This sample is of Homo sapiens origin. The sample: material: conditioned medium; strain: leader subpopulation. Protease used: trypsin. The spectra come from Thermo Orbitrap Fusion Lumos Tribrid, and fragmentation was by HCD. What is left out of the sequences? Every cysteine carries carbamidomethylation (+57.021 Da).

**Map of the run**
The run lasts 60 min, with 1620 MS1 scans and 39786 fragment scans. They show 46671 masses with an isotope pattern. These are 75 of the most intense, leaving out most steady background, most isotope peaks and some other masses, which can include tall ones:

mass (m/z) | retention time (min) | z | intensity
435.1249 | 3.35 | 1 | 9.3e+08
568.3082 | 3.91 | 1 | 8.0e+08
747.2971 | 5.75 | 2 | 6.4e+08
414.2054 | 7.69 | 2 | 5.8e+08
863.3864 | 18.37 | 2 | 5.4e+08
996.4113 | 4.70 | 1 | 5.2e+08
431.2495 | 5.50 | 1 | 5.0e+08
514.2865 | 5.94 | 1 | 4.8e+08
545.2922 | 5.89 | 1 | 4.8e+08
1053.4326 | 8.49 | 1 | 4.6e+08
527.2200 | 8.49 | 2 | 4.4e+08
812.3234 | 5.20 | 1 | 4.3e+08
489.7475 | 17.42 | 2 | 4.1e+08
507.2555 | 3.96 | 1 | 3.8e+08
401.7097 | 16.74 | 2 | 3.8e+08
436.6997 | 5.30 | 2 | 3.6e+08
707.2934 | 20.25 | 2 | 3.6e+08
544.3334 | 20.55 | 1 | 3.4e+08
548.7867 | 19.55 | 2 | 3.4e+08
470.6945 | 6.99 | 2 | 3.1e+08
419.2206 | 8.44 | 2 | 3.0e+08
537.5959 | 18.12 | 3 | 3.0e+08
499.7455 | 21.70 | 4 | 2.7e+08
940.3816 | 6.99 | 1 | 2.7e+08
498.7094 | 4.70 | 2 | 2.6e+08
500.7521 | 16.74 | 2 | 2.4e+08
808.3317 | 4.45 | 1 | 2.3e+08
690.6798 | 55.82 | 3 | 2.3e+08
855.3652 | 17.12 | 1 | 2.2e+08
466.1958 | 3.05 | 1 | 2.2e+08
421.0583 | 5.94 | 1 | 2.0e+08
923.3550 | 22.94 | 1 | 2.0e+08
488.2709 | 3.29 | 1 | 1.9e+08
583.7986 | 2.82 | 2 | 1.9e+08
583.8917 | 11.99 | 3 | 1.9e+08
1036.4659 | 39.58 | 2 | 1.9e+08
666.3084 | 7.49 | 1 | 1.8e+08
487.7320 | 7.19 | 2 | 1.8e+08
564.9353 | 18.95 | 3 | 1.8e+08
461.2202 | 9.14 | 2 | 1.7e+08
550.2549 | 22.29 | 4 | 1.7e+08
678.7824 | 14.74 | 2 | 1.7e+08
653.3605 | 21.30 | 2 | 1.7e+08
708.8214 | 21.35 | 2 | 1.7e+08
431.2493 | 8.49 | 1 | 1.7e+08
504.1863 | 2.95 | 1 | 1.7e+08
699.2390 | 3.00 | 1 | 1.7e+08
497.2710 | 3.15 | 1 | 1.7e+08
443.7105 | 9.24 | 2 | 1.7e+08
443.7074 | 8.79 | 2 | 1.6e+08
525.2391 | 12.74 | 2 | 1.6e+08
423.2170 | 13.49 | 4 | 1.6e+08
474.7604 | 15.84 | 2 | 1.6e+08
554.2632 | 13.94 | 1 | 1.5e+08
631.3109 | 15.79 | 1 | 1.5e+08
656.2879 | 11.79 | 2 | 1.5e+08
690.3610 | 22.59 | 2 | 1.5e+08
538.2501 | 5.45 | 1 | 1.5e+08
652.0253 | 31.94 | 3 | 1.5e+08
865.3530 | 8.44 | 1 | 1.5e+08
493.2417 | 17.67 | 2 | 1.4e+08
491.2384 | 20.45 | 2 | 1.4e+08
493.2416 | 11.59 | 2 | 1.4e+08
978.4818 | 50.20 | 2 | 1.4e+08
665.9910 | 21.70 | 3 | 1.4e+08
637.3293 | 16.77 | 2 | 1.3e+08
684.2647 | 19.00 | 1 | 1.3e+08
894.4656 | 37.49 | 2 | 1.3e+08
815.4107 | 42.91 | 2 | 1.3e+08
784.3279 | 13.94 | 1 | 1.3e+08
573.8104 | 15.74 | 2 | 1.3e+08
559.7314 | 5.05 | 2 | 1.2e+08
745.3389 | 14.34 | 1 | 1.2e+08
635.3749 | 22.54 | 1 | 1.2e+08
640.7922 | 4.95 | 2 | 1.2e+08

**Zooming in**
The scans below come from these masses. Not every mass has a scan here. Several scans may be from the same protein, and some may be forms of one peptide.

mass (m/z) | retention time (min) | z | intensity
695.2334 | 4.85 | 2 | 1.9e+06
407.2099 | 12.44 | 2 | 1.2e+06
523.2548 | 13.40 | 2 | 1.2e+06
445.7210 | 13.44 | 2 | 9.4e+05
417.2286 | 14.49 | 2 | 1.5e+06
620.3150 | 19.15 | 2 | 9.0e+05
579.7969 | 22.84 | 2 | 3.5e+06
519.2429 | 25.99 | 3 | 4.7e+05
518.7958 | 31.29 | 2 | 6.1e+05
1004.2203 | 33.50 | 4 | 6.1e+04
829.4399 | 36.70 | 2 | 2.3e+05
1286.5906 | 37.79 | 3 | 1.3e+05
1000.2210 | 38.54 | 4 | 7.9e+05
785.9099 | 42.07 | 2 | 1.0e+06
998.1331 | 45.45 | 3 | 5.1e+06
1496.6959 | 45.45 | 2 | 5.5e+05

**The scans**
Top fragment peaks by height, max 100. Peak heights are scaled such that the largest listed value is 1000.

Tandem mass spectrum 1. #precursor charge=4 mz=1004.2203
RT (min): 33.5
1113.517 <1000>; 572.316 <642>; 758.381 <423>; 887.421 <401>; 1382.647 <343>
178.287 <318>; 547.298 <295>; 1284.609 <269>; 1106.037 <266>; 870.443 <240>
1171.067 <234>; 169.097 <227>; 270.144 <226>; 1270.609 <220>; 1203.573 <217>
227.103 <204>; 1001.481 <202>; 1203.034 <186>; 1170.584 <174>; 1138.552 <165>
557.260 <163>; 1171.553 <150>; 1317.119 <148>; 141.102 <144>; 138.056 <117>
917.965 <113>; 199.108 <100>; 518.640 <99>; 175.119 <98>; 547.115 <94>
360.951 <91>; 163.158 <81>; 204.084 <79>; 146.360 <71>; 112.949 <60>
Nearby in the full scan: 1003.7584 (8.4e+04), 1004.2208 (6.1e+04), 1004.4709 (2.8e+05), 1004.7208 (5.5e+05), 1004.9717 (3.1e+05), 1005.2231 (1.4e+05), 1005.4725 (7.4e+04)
Peptide candidates:
1) RYVQPPEMIGPM[+15.9949]RPEQFSDEVEPATPEEGEPATQR: 85%
2) something else: 15%
From: G antigen 12G (GAGE12G, P0CL81) (or a close relative)
Ions assigned: int. PA-CO (141.102), int. PA (169.097), y1 (175.119), int. TP (199.108), int. PE (227.103), int. PAT (270.144), b4 (547.298), y10++ (557.260), y5 (572.316), y7 (758.381), b7 (870.443), y8 (887.421), b8 (1001.481), y10 (1113.517), y13 (1382.647)

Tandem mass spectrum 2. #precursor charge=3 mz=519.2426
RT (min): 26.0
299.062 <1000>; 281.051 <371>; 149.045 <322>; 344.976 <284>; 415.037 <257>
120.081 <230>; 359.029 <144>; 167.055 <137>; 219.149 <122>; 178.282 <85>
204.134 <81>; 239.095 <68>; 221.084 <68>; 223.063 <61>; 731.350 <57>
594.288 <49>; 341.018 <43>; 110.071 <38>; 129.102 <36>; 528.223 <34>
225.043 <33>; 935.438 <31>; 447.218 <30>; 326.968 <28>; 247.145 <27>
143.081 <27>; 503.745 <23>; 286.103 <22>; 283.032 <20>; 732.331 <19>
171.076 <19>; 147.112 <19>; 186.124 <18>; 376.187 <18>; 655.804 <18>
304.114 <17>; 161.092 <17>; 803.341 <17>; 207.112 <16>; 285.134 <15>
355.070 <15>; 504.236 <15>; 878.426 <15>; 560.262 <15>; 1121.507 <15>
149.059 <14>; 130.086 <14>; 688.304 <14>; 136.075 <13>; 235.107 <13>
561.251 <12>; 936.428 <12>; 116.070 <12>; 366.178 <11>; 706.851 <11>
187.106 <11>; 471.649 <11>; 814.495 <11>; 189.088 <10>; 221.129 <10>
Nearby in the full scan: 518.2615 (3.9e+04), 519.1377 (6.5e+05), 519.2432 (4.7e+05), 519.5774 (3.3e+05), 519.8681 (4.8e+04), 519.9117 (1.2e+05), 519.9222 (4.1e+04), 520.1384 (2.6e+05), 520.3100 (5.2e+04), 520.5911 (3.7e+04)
Peptide candidates:
1) VFSTDAGFHFAGDGK: 99%
From: Integrin beta-1 (ITGB1, P05556)
Ions assigned: imm(H) (110.071), imm(F) (120.081), y1-H2O (129.102), y1-NH3 (130.086), y1 (147.112), y2-H2O (186.124), y2-NH3 (187.106), y2 (204.134), a2 (219.149), b2 (247.145), y7++ (366.178), y4 (376.187), y5 (447.218), y10++ (503.745), y11++ (561.251), y6 (594.288), y7 (731.350), y8 (878.426), y9 (935.438), y11 (1121.507)

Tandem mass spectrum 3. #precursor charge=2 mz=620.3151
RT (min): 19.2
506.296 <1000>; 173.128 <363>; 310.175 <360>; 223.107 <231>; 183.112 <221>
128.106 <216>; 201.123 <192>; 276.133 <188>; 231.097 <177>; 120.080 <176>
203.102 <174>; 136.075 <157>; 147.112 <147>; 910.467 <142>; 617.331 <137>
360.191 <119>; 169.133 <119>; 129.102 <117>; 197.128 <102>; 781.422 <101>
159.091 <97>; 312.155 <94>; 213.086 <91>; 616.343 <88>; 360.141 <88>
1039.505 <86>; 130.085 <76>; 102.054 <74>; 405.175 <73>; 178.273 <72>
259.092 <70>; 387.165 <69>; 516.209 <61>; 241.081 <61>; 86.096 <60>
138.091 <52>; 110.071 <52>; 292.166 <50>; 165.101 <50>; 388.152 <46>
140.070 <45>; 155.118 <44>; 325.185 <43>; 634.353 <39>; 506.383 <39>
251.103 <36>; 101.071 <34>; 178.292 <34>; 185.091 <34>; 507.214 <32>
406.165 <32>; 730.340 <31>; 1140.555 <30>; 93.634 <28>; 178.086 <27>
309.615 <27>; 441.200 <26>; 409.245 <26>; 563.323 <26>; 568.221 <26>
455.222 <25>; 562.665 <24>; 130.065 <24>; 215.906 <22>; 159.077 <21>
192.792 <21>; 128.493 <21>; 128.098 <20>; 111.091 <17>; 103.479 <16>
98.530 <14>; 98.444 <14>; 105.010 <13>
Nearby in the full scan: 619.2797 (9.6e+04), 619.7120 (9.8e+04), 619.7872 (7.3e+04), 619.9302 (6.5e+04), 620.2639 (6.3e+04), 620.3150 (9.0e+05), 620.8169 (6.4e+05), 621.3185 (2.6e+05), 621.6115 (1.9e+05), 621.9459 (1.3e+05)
Peptide candidates:
1) VTEEFQPVYK: 99%
From: Integrin beta-1 (ITGB1, P05556)
Ions assigned: imm(Q) (101.071), imm(E) (102.054), imm(F) (120.080), y1-H2O (129.102), y1-NH3 (130.085), imm(Y) (136.075), y1 (147.112), int. PV-CO (169.133), a2 (173.128), b2-H2O (183.112), int. PV (197.128), b2 (201.123), int. TE-CO (203.102), int. TE-H2O (213.086), int. TE (231.097), int. EE-H2O (241.081), int. EE (259.092), int. FQ (276.133), y2-H2O (292.166), y2 (310.175), b3-H2O (312.155), int. QPV (325.185), int. TEE (360.141), int. PVY (360.191), int. EFQ-H2O (387.165), int. EFQ (405.175), y3 (409.245), b4-H2O (441.200), y4 (506.296), y5-NH3 (617.331), y5 (634.353), y6 (781.422), y7 (910.467), y8 (1039.505), y9 (1140.555)

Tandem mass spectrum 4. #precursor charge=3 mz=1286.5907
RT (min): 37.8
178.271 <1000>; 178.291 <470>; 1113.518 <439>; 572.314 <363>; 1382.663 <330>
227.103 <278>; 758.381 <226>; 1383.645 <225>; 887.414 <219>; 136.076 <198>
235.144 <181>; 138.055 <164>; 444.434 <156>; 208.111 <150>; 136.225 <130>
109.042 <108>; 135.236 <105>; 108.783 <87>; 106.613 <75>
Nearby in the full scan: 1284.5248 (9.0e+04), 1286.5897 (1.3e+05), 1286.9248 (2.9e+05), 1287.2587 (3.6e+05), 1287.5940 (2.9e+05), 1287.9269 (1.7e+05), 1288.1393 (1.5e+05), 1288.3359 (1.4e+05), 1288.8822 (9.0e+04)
Peptide candidates:
1) YVQPPEM[+15.9949]IGPMRPEQFSDEVEPATPEEGEPATQR: 30%
2) YVQPPEMIGPM[+15.9949]RPEQFSDEVEPATPEEGEPATQR: 30%
3) something else: 40%
From: G antigen 12G (GAGE12G, P0CL81) (or a close relative), if the peptide is right
Ions assigned under the best match: imm(Y) (136.076), a2 (235.144), y5 (572.314), y7 (758.381), y8 (887.414), y10 (1113.518), y13 (1382.663)

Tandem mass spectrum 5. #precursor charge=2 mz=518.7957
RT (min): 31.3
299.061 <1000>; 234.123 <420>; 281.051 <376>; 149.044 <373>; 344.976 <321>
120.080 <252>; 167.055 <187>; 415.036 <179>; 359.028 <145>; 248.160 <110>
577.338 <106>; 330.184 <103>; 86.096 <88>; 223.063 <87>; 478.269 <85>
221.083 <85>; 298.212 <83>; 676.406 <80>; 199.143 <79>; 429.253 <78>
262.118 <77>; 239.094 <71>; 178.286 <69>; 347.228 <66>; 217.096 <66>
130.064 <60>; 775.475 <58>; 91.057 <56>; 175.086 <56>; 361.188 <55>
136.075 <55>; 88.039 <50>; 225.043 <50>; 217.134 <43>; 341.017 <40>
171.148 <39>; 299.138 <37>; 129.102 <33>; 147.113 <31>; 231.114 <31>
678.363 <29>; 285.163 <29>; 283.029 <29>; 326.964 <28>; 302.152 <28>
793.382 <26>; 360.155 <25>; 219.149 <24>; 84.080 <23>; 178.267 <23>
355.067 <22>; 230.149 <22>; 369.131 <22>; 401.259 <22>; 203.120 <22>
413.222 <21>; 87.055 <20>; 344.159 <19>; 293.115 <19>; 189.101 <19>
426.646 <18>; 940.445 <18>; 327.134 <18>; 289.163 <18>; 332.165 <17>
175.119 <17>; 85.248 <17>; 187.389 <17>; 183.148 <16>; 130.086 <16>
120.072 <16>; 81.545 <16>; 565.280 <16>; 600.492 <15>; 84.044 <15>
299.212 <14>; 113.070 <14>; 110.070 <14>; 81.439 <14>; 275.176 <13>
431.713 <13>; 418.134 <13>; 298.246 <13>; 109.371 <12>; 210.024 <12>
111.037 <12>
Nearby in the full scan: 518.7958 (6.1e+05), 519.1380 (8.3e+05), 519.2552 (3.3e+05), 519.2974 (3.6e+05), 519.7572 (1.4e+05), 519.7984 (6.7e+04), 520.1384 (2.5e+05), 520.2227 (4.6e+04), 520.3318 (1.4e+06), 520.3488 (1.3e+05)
Peptide candidates:
1) NFVVVMVTK: 99%
From: UV excision repair protein RAD23 homolog B (RAD23B, P54727) (or a close relative)
Ions assigned: imm(K-NH3) (84.080), a1 (87.055), imm(F) (120.080), y1-H2O (129.102), y1-NH3 (130.086), y1 (147.113), y2-H2O (230.149), a2 (234.123), y2 (248.160), b2 (262.118), int. VVV (298.212), int. VVM (330.184), int. MVT (332.165), b3-NH3 (344.159), y3 (347.228), b3 (361.188), int. VVVM (429.253), y4 (478.269), y5 (577.338), y6 (676.406), y7 (775.475)

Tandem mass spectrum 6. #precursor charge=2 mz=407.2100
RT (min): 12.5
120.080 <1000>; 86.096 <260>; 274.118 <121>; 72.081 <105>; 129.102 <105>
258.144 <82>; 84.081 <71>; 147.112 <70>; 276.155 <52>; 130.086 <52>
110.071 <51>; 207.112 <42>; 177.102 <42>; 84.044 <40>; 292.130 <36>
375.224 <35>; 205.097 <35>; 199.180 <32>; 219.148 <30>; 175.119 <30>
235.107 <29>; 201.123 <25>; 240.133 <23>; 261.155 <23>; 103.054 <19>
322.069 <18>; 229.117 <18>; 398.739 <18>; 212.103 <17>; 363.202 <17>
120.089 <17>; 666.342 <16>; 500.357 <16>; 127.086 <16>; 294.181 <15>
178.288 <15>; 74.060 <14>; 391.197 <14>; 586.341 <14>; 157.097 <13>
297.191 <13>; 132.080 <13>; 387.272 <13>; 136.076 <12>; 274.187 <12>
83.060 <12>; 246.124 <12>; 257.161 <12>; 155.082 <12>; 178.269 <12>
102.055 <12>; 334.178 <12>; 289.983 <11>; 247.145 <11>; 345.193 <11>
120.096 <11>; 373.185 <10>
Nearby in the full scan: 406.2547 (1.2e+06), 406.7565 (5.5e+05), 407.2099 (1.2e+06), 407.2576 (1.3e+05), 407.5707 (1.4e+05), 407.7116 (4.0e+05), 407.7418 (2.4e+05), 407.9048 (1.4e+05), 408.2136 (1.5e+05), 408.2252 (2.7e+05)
Peptide candidates:
1) FGSFVEK: 99%
From: Integrin beta-1 (ITGB1, P05556) (or a close relative)
Ions assigned: imm(V) (72.081), imm(E-H2O) (84.044), imm(K-NH3) (84.081), imm(E) (102.055), imm(F) (120.080), y1-H2O (129.102), y1-NH3 (130.086), y1 (147.112), a2 (177.102), int. VE-CO (201.123), b2 (205.097), int. SF-CO (207.112), int. FV-CO (219.148), int. VE (229.117), int. SF (235.107), int. FV (247.145), y2-H2O (258.144), b3-H2O (274.118), y2 (276.155), b3 (292.130), y3 (375.224), int. GSFV (391.197), y6 (666.342)

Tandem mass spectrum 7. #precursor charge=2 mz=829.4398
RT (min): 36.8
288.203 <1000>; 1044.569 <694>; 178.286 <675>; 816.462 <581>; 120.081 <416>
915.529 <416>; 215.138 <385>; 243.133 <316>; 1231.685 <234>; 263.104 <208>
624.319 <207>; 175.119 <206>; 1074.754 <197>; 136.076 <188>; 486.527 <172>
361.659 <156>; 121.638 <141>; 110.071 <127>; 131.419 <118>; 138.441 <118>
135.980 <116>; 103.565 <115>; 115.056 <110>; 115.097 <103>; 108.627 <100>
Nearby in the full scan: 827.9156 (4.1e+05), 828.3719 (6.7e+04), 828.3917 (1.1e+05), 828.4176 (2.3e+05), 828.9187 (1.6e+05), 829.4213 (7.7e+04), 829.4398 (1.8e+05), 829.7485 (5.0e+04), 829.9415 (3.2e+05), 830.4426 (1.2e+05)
Peptide candidates:
1) IEGQSVEVSNIVDIR: 90%
From: Alpha-mannosidase 2 (MAN2A1, Q16706)
Ions assigned: y1 (175.119), a2 (215.138), b2 (243.133), y2 (288.203), y7 (816.462), y8 (915.529), y9 (1044.569)

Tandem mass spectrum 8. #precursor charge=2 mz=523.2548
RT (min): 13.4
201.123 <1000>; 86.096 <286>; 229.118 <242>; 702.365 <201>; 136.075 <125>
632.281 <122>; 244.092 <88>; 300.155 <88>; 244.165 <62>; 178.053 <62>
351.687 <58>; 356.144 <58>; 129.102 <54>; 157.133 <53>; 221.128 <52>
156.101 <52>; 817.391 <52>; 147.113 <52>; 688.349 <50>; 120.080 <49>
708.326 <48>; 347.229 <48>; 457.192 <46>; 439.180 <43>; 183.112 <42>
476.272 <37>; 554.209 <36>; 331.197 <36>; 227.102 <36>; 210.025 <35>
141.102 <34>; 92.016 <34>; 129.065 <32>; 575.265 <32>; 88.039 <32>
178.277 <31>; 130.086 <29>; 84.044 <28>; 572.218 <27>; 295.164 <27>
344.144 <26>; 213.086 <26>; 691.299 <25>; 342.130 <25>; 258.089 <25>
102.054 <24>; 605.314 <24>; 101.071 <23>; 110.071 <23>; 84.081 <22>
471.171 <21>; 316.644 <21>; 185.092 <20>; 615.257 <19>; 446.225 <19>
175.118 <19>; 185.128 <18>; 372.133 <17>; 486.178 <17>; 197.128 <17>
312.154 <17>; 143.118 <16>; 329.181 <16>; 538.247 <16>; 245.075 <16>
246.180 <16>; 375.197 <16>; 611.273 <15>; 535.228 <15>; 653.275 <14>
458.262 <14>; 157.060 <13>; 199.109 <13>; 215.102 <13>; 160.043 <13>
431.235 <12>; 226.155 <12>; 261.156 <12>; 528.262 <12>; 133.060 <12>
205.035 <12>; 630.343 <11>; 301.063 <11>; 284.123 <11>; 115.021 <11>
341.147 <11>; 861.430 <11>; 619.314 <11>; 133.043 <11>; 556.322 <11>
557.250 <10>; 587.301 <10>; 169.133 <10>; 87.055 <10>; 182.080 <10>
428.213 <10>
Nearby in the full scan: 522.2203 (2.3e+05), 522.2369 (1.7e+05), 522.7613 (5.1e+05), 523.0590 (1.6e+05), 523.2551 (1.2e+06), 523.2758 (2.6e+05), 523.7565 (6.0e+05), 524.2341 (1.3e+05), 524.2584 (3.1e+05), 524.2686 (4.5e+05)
Peptide candidates:
1) DIDPEETVK: 99%
From: UV excision repair protein RAD23 homolog B (RAD23B, P54727)
Ions assigned: imm(E-H2O) (84.044), imm(K-NH3) (84.081), imm(L/I) (86.096), a1 (88.039), imm(E) (102.054), y1-H2O (129.102), y1-NH3 (130.086), y1 (147.113), int. DP-CO (185.092), int. PE-CO (199.109), a2 (201.123), int. DP (213.086), int. PE (227.102), b2 (229.118), y2 (246.180), int. DPE (342.130), b3 (344.144), y3 (347.229), y6++ (351.687), int. PEE (356.144), int. PEET (457.192), y4-H2O (458.262), int. DPEE (471.171), y4 (476.272), y5-H2O (587.301), y5 (605.314), y6 (702.365), y7 (817.391)

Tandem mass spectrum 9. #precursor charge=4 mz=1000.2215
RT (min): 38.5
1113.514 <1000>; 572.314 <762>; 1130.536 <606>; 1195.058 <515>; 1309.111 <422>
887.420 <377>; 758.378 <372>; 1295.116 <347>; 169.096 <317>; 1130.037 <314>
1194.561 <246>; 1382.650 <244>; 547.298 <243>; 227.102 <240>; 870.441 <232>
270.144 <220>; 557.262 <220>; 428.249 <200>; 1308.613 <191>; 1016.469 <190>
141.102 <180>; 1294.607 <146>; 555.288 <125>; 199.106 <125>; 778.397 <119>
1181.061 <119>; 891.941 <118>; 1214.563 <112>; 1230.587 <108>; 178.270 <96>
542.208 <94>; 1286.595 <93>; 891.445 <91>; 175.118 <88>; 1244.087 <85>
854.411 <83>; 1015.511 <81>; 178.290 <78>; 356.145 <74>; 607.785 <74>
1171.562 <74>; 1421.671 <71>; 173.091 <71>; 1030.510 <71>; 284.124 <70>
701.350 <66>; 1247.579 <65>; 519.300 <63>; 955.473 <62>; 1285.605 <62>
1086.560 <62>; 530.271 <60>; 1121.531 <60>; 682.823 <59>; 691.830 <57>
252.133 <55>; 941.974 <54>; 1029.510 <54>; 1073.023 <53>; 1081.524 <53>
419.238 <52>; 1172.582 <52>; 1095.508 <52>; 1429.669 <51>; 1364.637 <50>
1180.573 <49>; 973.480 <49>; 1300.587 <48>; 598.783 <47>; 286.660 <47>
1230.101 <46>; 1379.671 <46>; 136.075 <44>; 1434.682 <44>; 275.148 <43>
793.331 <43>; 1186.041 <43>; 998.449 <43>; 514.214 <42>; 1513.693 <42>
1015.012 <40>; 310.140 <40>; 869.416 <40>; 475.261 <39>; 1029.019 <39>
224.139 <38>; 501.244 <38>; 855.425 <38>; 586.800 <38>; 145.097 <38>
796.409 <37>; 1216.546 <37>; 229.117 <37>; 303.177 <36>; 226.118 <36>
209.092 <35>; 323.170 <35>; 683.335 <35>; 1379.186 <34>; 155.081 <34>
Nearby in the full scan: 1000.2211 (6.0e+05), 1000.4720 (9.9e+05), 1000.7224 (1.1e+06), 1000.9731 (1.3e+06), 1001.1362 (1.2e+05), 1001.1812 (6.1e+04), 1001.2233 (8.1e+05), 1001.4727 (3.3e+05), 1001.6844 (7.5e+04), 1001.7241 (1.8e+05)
Relative to scan 1, the neutral mass is about 16.00 Da lighter. Recurring here: scan 1's b7, y1, y5, y7, y8, y10, y10++ and y13.
Peptide candidates:
1) RYVQPPEMIGPMRPEQFSDEVEPATPEEGEPATQR: 99%
From: G antigen 12G (GAGE12G, P0CL81) (or a close relative)
Ions assigned: imm(Y) (136.075), int. PA-CO (141.102), int. AT-CO (145.097), int. GP (155.081), int. PA (169.096), int. AT (173.091), y1 (175.118), int. TP (199.106), int. PE-H2O (209.092), int. QP (226.118), int. PE (227.102), int. EV (229.117), int. PAT-H2O (252.133), int. PAT (270.144), int. GEP (284.124), y5++ (286.660), y2 (303.177), int. QPP (323.170), int. PEE (356.145), b3 (419.238), y4 (475.261), b8++ (501.244), a4 (519.300), b4-NH3 (530.271), int. PEEGE (542.208), b4 (547.298), y5-NH3 (555.288), y10++ (557.262), y5 (572.314), y11-H2O++ (598.783), y11++ (607.785), y13-H2O++ (682.823), y13++ (691.830), y6 (701.350), y7 (758.378), b13++ (778.397), y8-H2O (869.416), b7 (870.441), y8 (887.420), b15++ (891.445), b15++ M+1 (891.941), b16++ (955.473), y9-H2O (998.449), y9 (1016.469), y10-H2O (1095.508), y10 (1113.514), b19-NH3++ (1121.531), b19++ (1130.037), b19++ M+1 (1130.536), b20-NH3++ (1186.041), b20++ (1194.561), b20++ M+1 (1195.058), y11 (1214.563), b21++ (1244.087), y12 (1285.605), b22++ (1308.613), b22++ M+1 (1309.111), y13-H2O (1364.637), y13 (1382.650)

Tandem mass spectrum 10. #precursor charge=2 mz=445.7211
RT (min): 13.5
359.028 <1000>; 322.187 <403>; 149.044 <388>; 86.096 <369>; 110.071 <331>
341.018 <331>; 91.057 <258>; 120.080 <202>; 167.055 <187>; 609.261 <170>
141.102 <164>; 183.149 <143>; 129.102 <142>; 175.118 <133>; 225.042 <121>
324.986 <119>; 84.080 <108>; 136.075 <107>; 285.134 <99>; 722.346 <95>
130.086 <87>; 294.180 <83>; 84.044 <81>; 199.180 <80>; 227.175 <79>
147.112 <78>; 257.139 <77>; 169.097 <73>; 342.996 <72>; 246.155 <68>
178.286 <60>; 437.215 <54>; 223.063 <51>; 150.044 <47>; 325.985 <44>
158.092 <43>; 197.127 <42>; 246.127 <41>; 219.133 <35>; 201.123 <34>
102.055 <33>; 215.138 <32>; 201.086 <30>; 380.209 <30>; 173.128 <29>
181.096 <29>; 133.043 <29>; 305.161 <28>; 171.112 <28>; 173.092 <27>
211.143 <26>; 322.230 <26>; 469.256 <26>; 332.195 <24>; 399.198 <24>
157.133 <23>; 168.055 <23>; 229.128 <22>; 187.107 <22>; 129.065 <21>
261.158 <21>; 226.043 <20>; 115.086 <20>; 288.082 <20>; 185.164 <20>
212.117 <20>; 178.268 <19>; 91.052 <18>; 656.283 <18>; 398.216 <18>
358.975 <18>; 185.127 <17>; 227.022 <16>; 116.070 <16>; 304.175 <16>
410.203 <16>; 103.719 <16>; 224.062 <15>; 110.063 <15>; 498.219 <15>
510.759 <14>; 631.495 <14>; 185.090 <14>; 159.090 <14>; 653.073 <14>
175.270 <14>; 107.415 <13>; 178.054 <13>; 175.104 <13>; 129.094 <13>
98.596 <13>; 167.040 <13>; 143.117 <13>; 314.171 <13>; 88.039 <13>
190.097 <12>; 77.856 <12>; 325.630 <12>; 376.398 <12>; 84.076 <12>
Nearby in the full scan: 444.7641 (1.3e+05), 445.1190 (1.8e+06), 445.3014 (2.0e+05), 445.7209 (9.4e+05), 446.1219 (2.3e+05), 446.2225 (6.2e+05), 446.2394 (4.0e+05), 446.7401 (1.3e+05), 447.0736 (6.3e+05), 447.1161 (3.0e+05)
Peptide candidates:
1) APLGDDFR: 99%
From: Alpha-mannosidase 2 (MAN2A1, Q16706)
Ions assigned: imm(L/I) (86.096), imm(D) (88.039), imm(F) (120.080), a2 (141.102), y1-NH3 (158.092), b2 (169.097), y1 (175.118), int. GDD (288.082), y2-H2O (304.175), y2-NH3 (305.161), y2 (322.187), y7++ (410.203), y3 (437.215), int. PLGDD (498.219), y5 (609.261), y6 (722.346)

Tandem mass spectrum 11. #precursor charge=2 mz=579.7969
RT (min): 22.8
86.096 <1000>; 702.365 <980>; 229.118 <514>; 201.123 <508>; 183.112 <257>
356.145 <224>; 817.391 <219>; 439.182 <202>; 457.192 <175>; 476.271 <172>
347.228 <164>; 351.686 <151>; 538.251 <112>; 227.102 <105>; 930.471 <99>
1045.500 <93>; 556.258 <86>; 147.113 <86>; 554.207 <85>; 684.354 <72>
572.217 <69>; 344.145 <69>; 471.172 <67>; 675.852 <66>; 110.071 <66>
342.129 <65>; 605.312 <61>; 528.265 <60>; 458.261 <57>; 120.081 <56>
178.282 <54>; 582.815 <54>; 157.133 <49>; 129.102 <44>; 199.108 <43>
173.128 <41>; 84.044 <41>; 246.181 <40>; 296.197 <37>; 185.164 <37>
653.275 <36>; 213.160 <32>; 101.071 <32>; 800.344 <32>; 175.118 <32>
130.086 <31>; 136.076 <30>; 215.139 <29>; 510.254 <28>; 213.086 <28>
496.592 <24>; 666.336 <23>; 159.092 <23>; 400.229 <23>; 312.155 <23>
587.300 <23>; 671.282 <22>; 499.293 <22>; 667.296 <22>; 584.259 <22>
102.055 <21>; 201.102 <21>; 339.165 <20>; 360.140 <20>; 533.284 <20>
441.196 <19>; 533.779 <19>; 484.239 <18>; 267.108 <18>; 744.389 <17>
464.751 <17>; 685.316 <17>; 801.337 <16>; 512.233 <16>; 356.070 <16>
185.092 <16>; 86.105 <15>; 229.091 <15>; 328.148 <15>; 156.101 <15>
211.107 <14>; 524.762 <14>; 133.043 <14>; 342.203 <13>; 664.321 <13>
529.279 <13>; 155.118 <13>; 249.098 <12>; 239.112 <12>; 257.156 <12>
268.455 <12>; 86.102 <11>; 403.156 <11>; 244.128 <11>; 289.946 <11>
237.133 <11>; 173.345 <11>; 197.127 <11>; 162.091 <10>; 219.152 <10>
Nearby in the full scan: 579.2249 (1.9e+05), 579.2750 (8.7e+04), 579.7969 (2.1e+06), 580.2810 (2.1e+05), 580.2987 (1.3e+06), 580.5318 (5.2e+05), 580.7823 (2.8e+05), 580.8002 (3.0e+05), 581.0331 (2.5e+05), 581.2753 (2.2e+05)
Against scan 8, the neutral mass is about 113.08 Da heavier. The peaks in common include scan 8's y1, y2, y3, y4, y5, y6, y6++ and y7. Shifted by that mass: scan 8's b2 to 342.203 (b3 here).
Peptide candidates:
1) IDIDPEETVK: 99%
From: UV excision repair protein RAD23 homolog B (RAD23B, P54727)
Ions assigned: imm(E-H2O) (84.044), imm(L/I) (86.096), imm(E) (102.055), y1-H2O (129.102), y1-NH3 (130.086), y1 (147.113), int. DP-CO (185.092), int. PE-CO (199.108), a2 (201.123), b2-H2O (211.107), int. DP (213.086), int. PE (227.102), b2 (229.118), y2 (246.181), int. DPE (342.129), b3 (342.203), int. DID (344.145), y3 (347.228), y6++ (351.686), int. PEE (356.145), int. EET (360.140), int. DIDP (441.196), int. PEET (457.192), y4-H2O (458.261), int. DPEE (471.172), y4 (476.271), int. PEETV (556.258), y5-H2O (587.300), y5 (605.312), y6-H2O (684.354), y6 (702.365), y7 (817.391), y8 (930.471), y9 (1045.500)

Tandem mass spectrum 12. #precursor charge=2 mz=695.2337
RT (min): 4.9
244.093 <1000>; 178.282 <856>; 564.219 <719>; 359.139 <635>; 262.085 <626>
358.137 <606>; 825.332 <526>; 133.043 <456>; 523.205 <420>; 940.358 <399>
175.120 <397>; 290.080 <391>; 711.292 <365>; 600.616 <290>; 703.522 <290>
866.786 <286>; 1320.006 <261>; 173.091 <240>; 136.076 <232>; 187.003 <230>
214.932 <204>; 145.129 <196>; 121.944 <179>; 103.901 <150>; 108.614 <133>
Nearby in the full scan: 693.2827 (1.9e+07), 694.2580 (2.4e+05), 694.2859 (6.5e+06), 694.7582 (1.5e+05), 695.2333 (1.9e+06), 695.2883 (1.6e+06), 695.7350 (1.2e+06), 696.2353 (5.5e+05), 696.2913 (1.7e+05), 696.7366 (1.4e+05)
Peptide candidates:
1) CECDNFNCDR: 99%
From: Integrin beta-1 (ITGB1, P05556)
Ions assigned: a1 (133.043), y1 (175.120), a2 (262.085), b2 (290.080), y4 (564.219), y5 (711.292), y6 (825.332), y7 (940.358)

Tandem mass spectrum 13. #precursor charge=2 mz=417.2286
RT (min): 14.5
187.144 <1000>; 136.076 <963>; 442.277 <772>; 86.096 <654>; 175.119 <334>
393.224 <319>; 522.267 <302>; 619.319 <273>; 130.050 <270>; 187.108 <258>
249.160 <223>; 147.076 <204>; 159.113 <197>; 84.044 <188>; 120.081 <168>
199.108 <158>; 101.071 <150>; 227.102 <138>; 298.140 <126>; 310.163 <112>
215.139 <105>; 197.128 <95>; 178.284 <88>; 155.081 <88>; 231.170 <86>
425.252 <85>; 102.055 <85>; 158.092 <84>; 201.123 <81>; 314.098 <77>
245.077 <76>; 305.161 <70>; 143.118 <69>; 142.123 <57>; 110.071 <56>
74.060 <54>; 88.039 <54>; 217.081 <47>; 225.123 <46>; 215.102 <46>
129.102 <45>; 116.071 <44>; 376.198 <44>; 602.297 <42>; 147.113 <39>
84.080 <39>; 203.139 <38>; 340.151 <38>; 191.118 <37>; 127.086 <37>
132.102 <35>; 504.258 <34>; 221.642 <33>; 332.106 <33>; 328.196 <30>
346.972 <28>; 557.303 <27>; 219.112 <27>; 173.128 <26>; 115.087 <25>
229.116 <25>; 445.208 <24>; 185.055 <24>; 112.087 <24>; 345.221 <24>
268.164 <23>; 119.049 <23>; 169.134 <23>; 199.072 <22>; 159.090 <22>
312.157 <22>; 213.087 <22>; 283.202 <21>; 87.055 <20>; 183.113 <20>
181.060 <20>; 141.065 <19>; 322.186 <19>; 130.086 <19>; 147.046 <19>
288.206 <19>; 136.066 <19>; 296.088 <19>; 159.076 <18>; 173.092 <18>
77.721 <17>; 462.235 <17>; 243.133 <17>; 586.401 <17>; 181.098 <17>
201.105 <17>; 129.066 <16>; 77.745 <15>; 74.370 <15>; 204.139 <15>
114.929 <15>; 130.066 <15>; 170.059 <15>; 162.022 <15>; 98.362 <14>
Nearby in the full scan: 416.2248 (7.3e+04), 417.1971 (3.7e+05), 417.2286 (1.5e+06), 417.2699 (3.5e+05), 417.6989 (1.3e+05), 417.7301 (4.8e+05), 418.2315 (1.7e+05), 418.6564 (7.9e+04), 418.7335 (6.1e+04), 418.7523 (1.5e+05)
Peptide candidates:
1) TIPEAFR: 98%
From: Chloride intracellular channel protein 1 (CLIC1, O00299)
Ions assigned: a1 (74.060), imm(E-H2O) (84.044), imm(L/I) (86.096), imm(E) (102.055), imm(R-NH3) (112.087), imm(F) (120.081), y1-NH3 (158.092), y1 (175.119), a2 (187.144), b2-H2O (197.128), b2 (215.139), int. PEA (298.140), y2-NH3 (305.161), y5++ (310.163), y2 (322.186), y3-NH3 (376.198), y3 (393.224), int. PEAF (445.208), y4-H2O (504.258), y4 (522.267), y5-NH3 (602.297), y5 (619.319)

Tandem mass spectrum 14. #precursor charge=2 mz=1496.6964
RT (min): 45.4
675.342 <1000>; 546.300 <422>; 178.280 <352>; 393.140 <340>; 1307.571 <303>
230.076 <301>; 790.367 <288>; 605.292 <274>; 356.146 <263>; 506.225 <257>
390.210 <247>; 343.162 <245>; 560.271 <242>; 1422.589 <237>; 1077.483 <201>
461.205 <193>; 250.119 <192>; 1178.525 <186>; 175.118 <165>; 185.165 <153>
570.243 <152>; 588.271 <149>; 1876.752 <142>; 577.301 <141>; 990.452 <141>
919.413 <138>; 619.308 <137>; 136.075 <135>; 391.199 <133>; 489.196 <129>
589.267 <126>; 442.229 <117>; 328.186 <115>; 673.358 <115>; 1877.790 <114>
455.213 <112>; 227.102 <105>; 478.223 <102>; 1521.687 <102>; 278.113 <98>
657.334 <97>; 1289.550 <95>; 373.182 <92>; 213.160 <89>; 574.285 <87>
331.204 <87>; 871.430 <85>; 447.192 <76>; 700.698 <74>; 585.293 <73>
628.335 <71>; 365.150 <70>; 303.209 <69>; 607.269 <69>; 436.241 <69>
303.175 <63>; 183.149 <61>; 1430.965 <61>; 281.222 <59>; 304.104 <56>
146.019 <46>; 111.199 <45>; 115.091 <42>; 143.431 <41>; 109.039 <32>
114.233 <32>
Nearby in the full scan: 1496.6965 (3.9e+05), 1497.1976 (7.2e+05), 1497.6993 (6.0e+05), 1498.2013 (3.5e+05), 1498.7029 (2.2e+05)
Peptide candidates:
1) VLDNYLTSPLPEEVDETSAEDEGVSQR: 99%
From: Chloride intracellular channel protein 1 (CLIC1, O00299)
Ions assigned: imm(Y) (136.075), y1 (175.118), a2 (185.165), b2 (213.160), int. PE (227.102), int. DN (230.076), int. NY-CO (250.119), int. NY (278.113), y2 (303.175), b3 (328.186), int. LDN (343.162), int. PEE (356.146), y3-NH3 (373.182), y3 (390.210), int. NYL (391.199), int. DNY (393.140), b4 (442.229), int. PEEV (455.213), int. LDNY (506.225), y5 (546.300), int. PEEVD (570.243), a5 (577.301), b5-NH3 (588.271), b5 (605.292), y6-H2O (657.334), y6 (675.342), y7 (790.367), y8 (919.413), y9 (990.452), y10 (1077.483), y11 (1178.525), y12-H2O (1289.550), y12 (1307.571), y13 (1422.589), y14 (1521.687)

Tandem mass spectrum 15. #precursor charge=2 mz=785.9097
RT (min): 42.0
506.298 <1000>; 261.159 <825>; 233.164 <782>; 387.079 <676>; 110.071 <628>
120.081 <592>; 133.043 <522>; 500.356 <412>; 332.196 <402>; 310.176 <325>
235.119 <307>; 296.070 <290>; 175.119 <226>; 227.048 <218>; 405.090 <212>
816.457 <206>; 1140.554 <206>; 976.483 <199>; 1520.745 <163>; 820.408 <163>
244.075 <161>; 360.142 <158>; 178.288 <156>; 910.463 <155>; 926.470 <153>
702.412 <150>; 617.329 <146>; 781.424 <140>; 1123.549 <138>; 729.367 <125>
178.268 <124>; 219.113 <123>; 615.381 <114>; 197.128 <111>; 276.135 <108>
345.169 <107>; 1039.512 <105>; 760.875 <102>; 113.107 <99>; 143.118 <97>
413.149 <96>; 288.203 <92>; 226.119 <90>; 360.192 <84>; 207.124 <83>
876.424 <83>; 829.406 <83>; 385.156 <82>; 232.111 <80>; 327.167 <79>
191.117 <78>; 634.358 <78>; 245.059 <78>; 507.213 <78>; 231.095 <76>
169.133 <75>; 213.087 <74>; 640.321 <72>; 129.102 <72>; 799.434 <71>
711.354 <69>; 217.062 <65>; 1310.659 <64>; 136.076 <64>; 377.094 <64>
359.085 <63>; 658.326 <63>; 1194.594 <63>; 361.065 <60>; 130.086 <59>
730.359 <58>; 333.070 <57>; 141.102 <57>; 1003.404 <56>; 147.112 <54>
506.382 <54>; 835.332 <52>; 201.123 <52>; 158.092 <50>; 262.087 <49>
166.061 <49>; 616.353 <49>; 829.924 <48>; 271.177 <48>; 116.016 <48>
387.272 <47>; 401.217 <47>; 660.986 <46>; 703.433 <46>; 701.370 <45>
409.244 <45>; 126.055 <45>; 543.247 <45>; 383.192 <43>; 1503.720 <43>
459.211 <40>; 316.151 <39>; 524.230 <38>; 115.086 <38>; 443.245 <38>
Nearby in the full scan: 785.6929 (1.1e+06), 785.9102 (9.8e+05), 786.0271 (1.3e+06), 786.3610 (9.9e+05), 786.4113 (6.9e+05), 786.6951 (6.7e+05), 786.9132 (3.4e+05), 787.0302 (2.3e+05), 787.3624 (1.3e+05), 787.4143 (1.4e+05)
Relative to scan 3, this peptide measures about 331.19 Da heavier. Shared peaks include that scan's y2, y3, y4, y5, y6, y7, y8 and y9.
Peptide candidates:
1) IFAVTEEFQPVYK: 99%
From: Integrin beta-1 (ITGB1, P05556)
Ions assigned: imm(F) (120.081), y1-H2O (129.102), y1-NH3 (130.086), imm(Y) (136.076), y1 (147.112), a2 (233.164), b2 (261.159), y2 (310.176), b3 (332.196), int. TEE (360.142), int. PVY (360.192), y3 (409.244), int. VTEE (459.211), y4 (506.298), y5-NH3 (617.329), y5 (634.358), y12++ (729.367), y6 (781.424), y7 (910.463), y8 (1039.512), y9 (1140.554), y11 (1310.659)

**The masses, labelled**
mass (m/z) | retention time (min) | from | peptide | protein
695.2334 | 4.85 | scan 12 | CECDNFNCDR | ITGB1
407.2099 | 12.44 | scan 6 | FGSFVEK | ITGB1 (or a close relative)
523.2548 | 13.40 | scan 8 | DIDPEETVK | RAD23B
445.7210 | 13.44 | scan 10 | APLGDDFR | MAN2A1
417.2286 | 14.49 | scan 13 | TIPEAFR | CLIC1
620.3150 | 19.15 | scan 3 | VTEEFQPVYK | ITGB1
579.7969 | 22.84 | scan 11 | IDIDPEETVK | RAD23B
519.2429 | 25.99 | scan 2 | VFSTDAGFHFAGDGK | ITGB1
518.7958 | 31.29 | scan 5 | NFVVVMVTK | RAD23B (or a close relative)
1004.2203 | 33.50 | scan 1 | RYVQPPEMIGPM[+15.9949]RPEQFSDEVEPATPEEGEPATQR | GAGE12G (or a close relative)
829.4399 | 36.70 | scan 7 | IEGQSVEVSNIVDIR | MAN2A1
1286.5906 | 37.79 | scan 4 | YVQPPEM[+15.9949]IGPMRPEQFSDEVEPATPEEGEPATQR (only a guess) | GAGE12G (or a close relative), if the peptide is right
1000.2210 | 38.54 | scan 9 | RYVQPPEMIGPMRPEQFSDEVEPATPEEGEPATQR | GAGE12G (or a close relative)
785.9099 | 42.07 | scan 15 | IFAVTEEFQPVYK | ITGB1
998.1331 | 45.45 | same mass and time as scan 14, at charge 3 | VLDNYLTSPLPEEVDETSAEDEGVSQR | CLIC1
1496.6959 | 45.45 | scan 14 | VLDNYLTSPLPEEVDETSAEDEGVSQR | CLIC1

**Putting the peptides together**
- Scans 2, 3, 6, 12 and 15: 5 peptides of Integrin beta-1 (ITGB1, P05556). These scans cover residues 184-190, 275-289, 334-346 and 553-562 of its 798 residues. 1 of the peptides could also come from a close relative.
- Scans 5, 8 and 11: 3 peptides of UV excision repair protein RAD23 homolog B (RAD23B, P54727). These scans cover residues 15-24 and 68-76 of its 409 residues. 1 of the peptides could also come from a close relative.
- Scans 7 and 10: 2 peptides of Alpha-mannosidase 2 (MAN2A1, Q16706). These scans cover residues 421-428 and 857-871 of its 1144 residues.
- Scans 13 and 14: 2 peptides of Chloride intracellular channel protein 1 (CLIC1, O00299). These scans cover residues 139-165 and 198-204 of its 241 residues.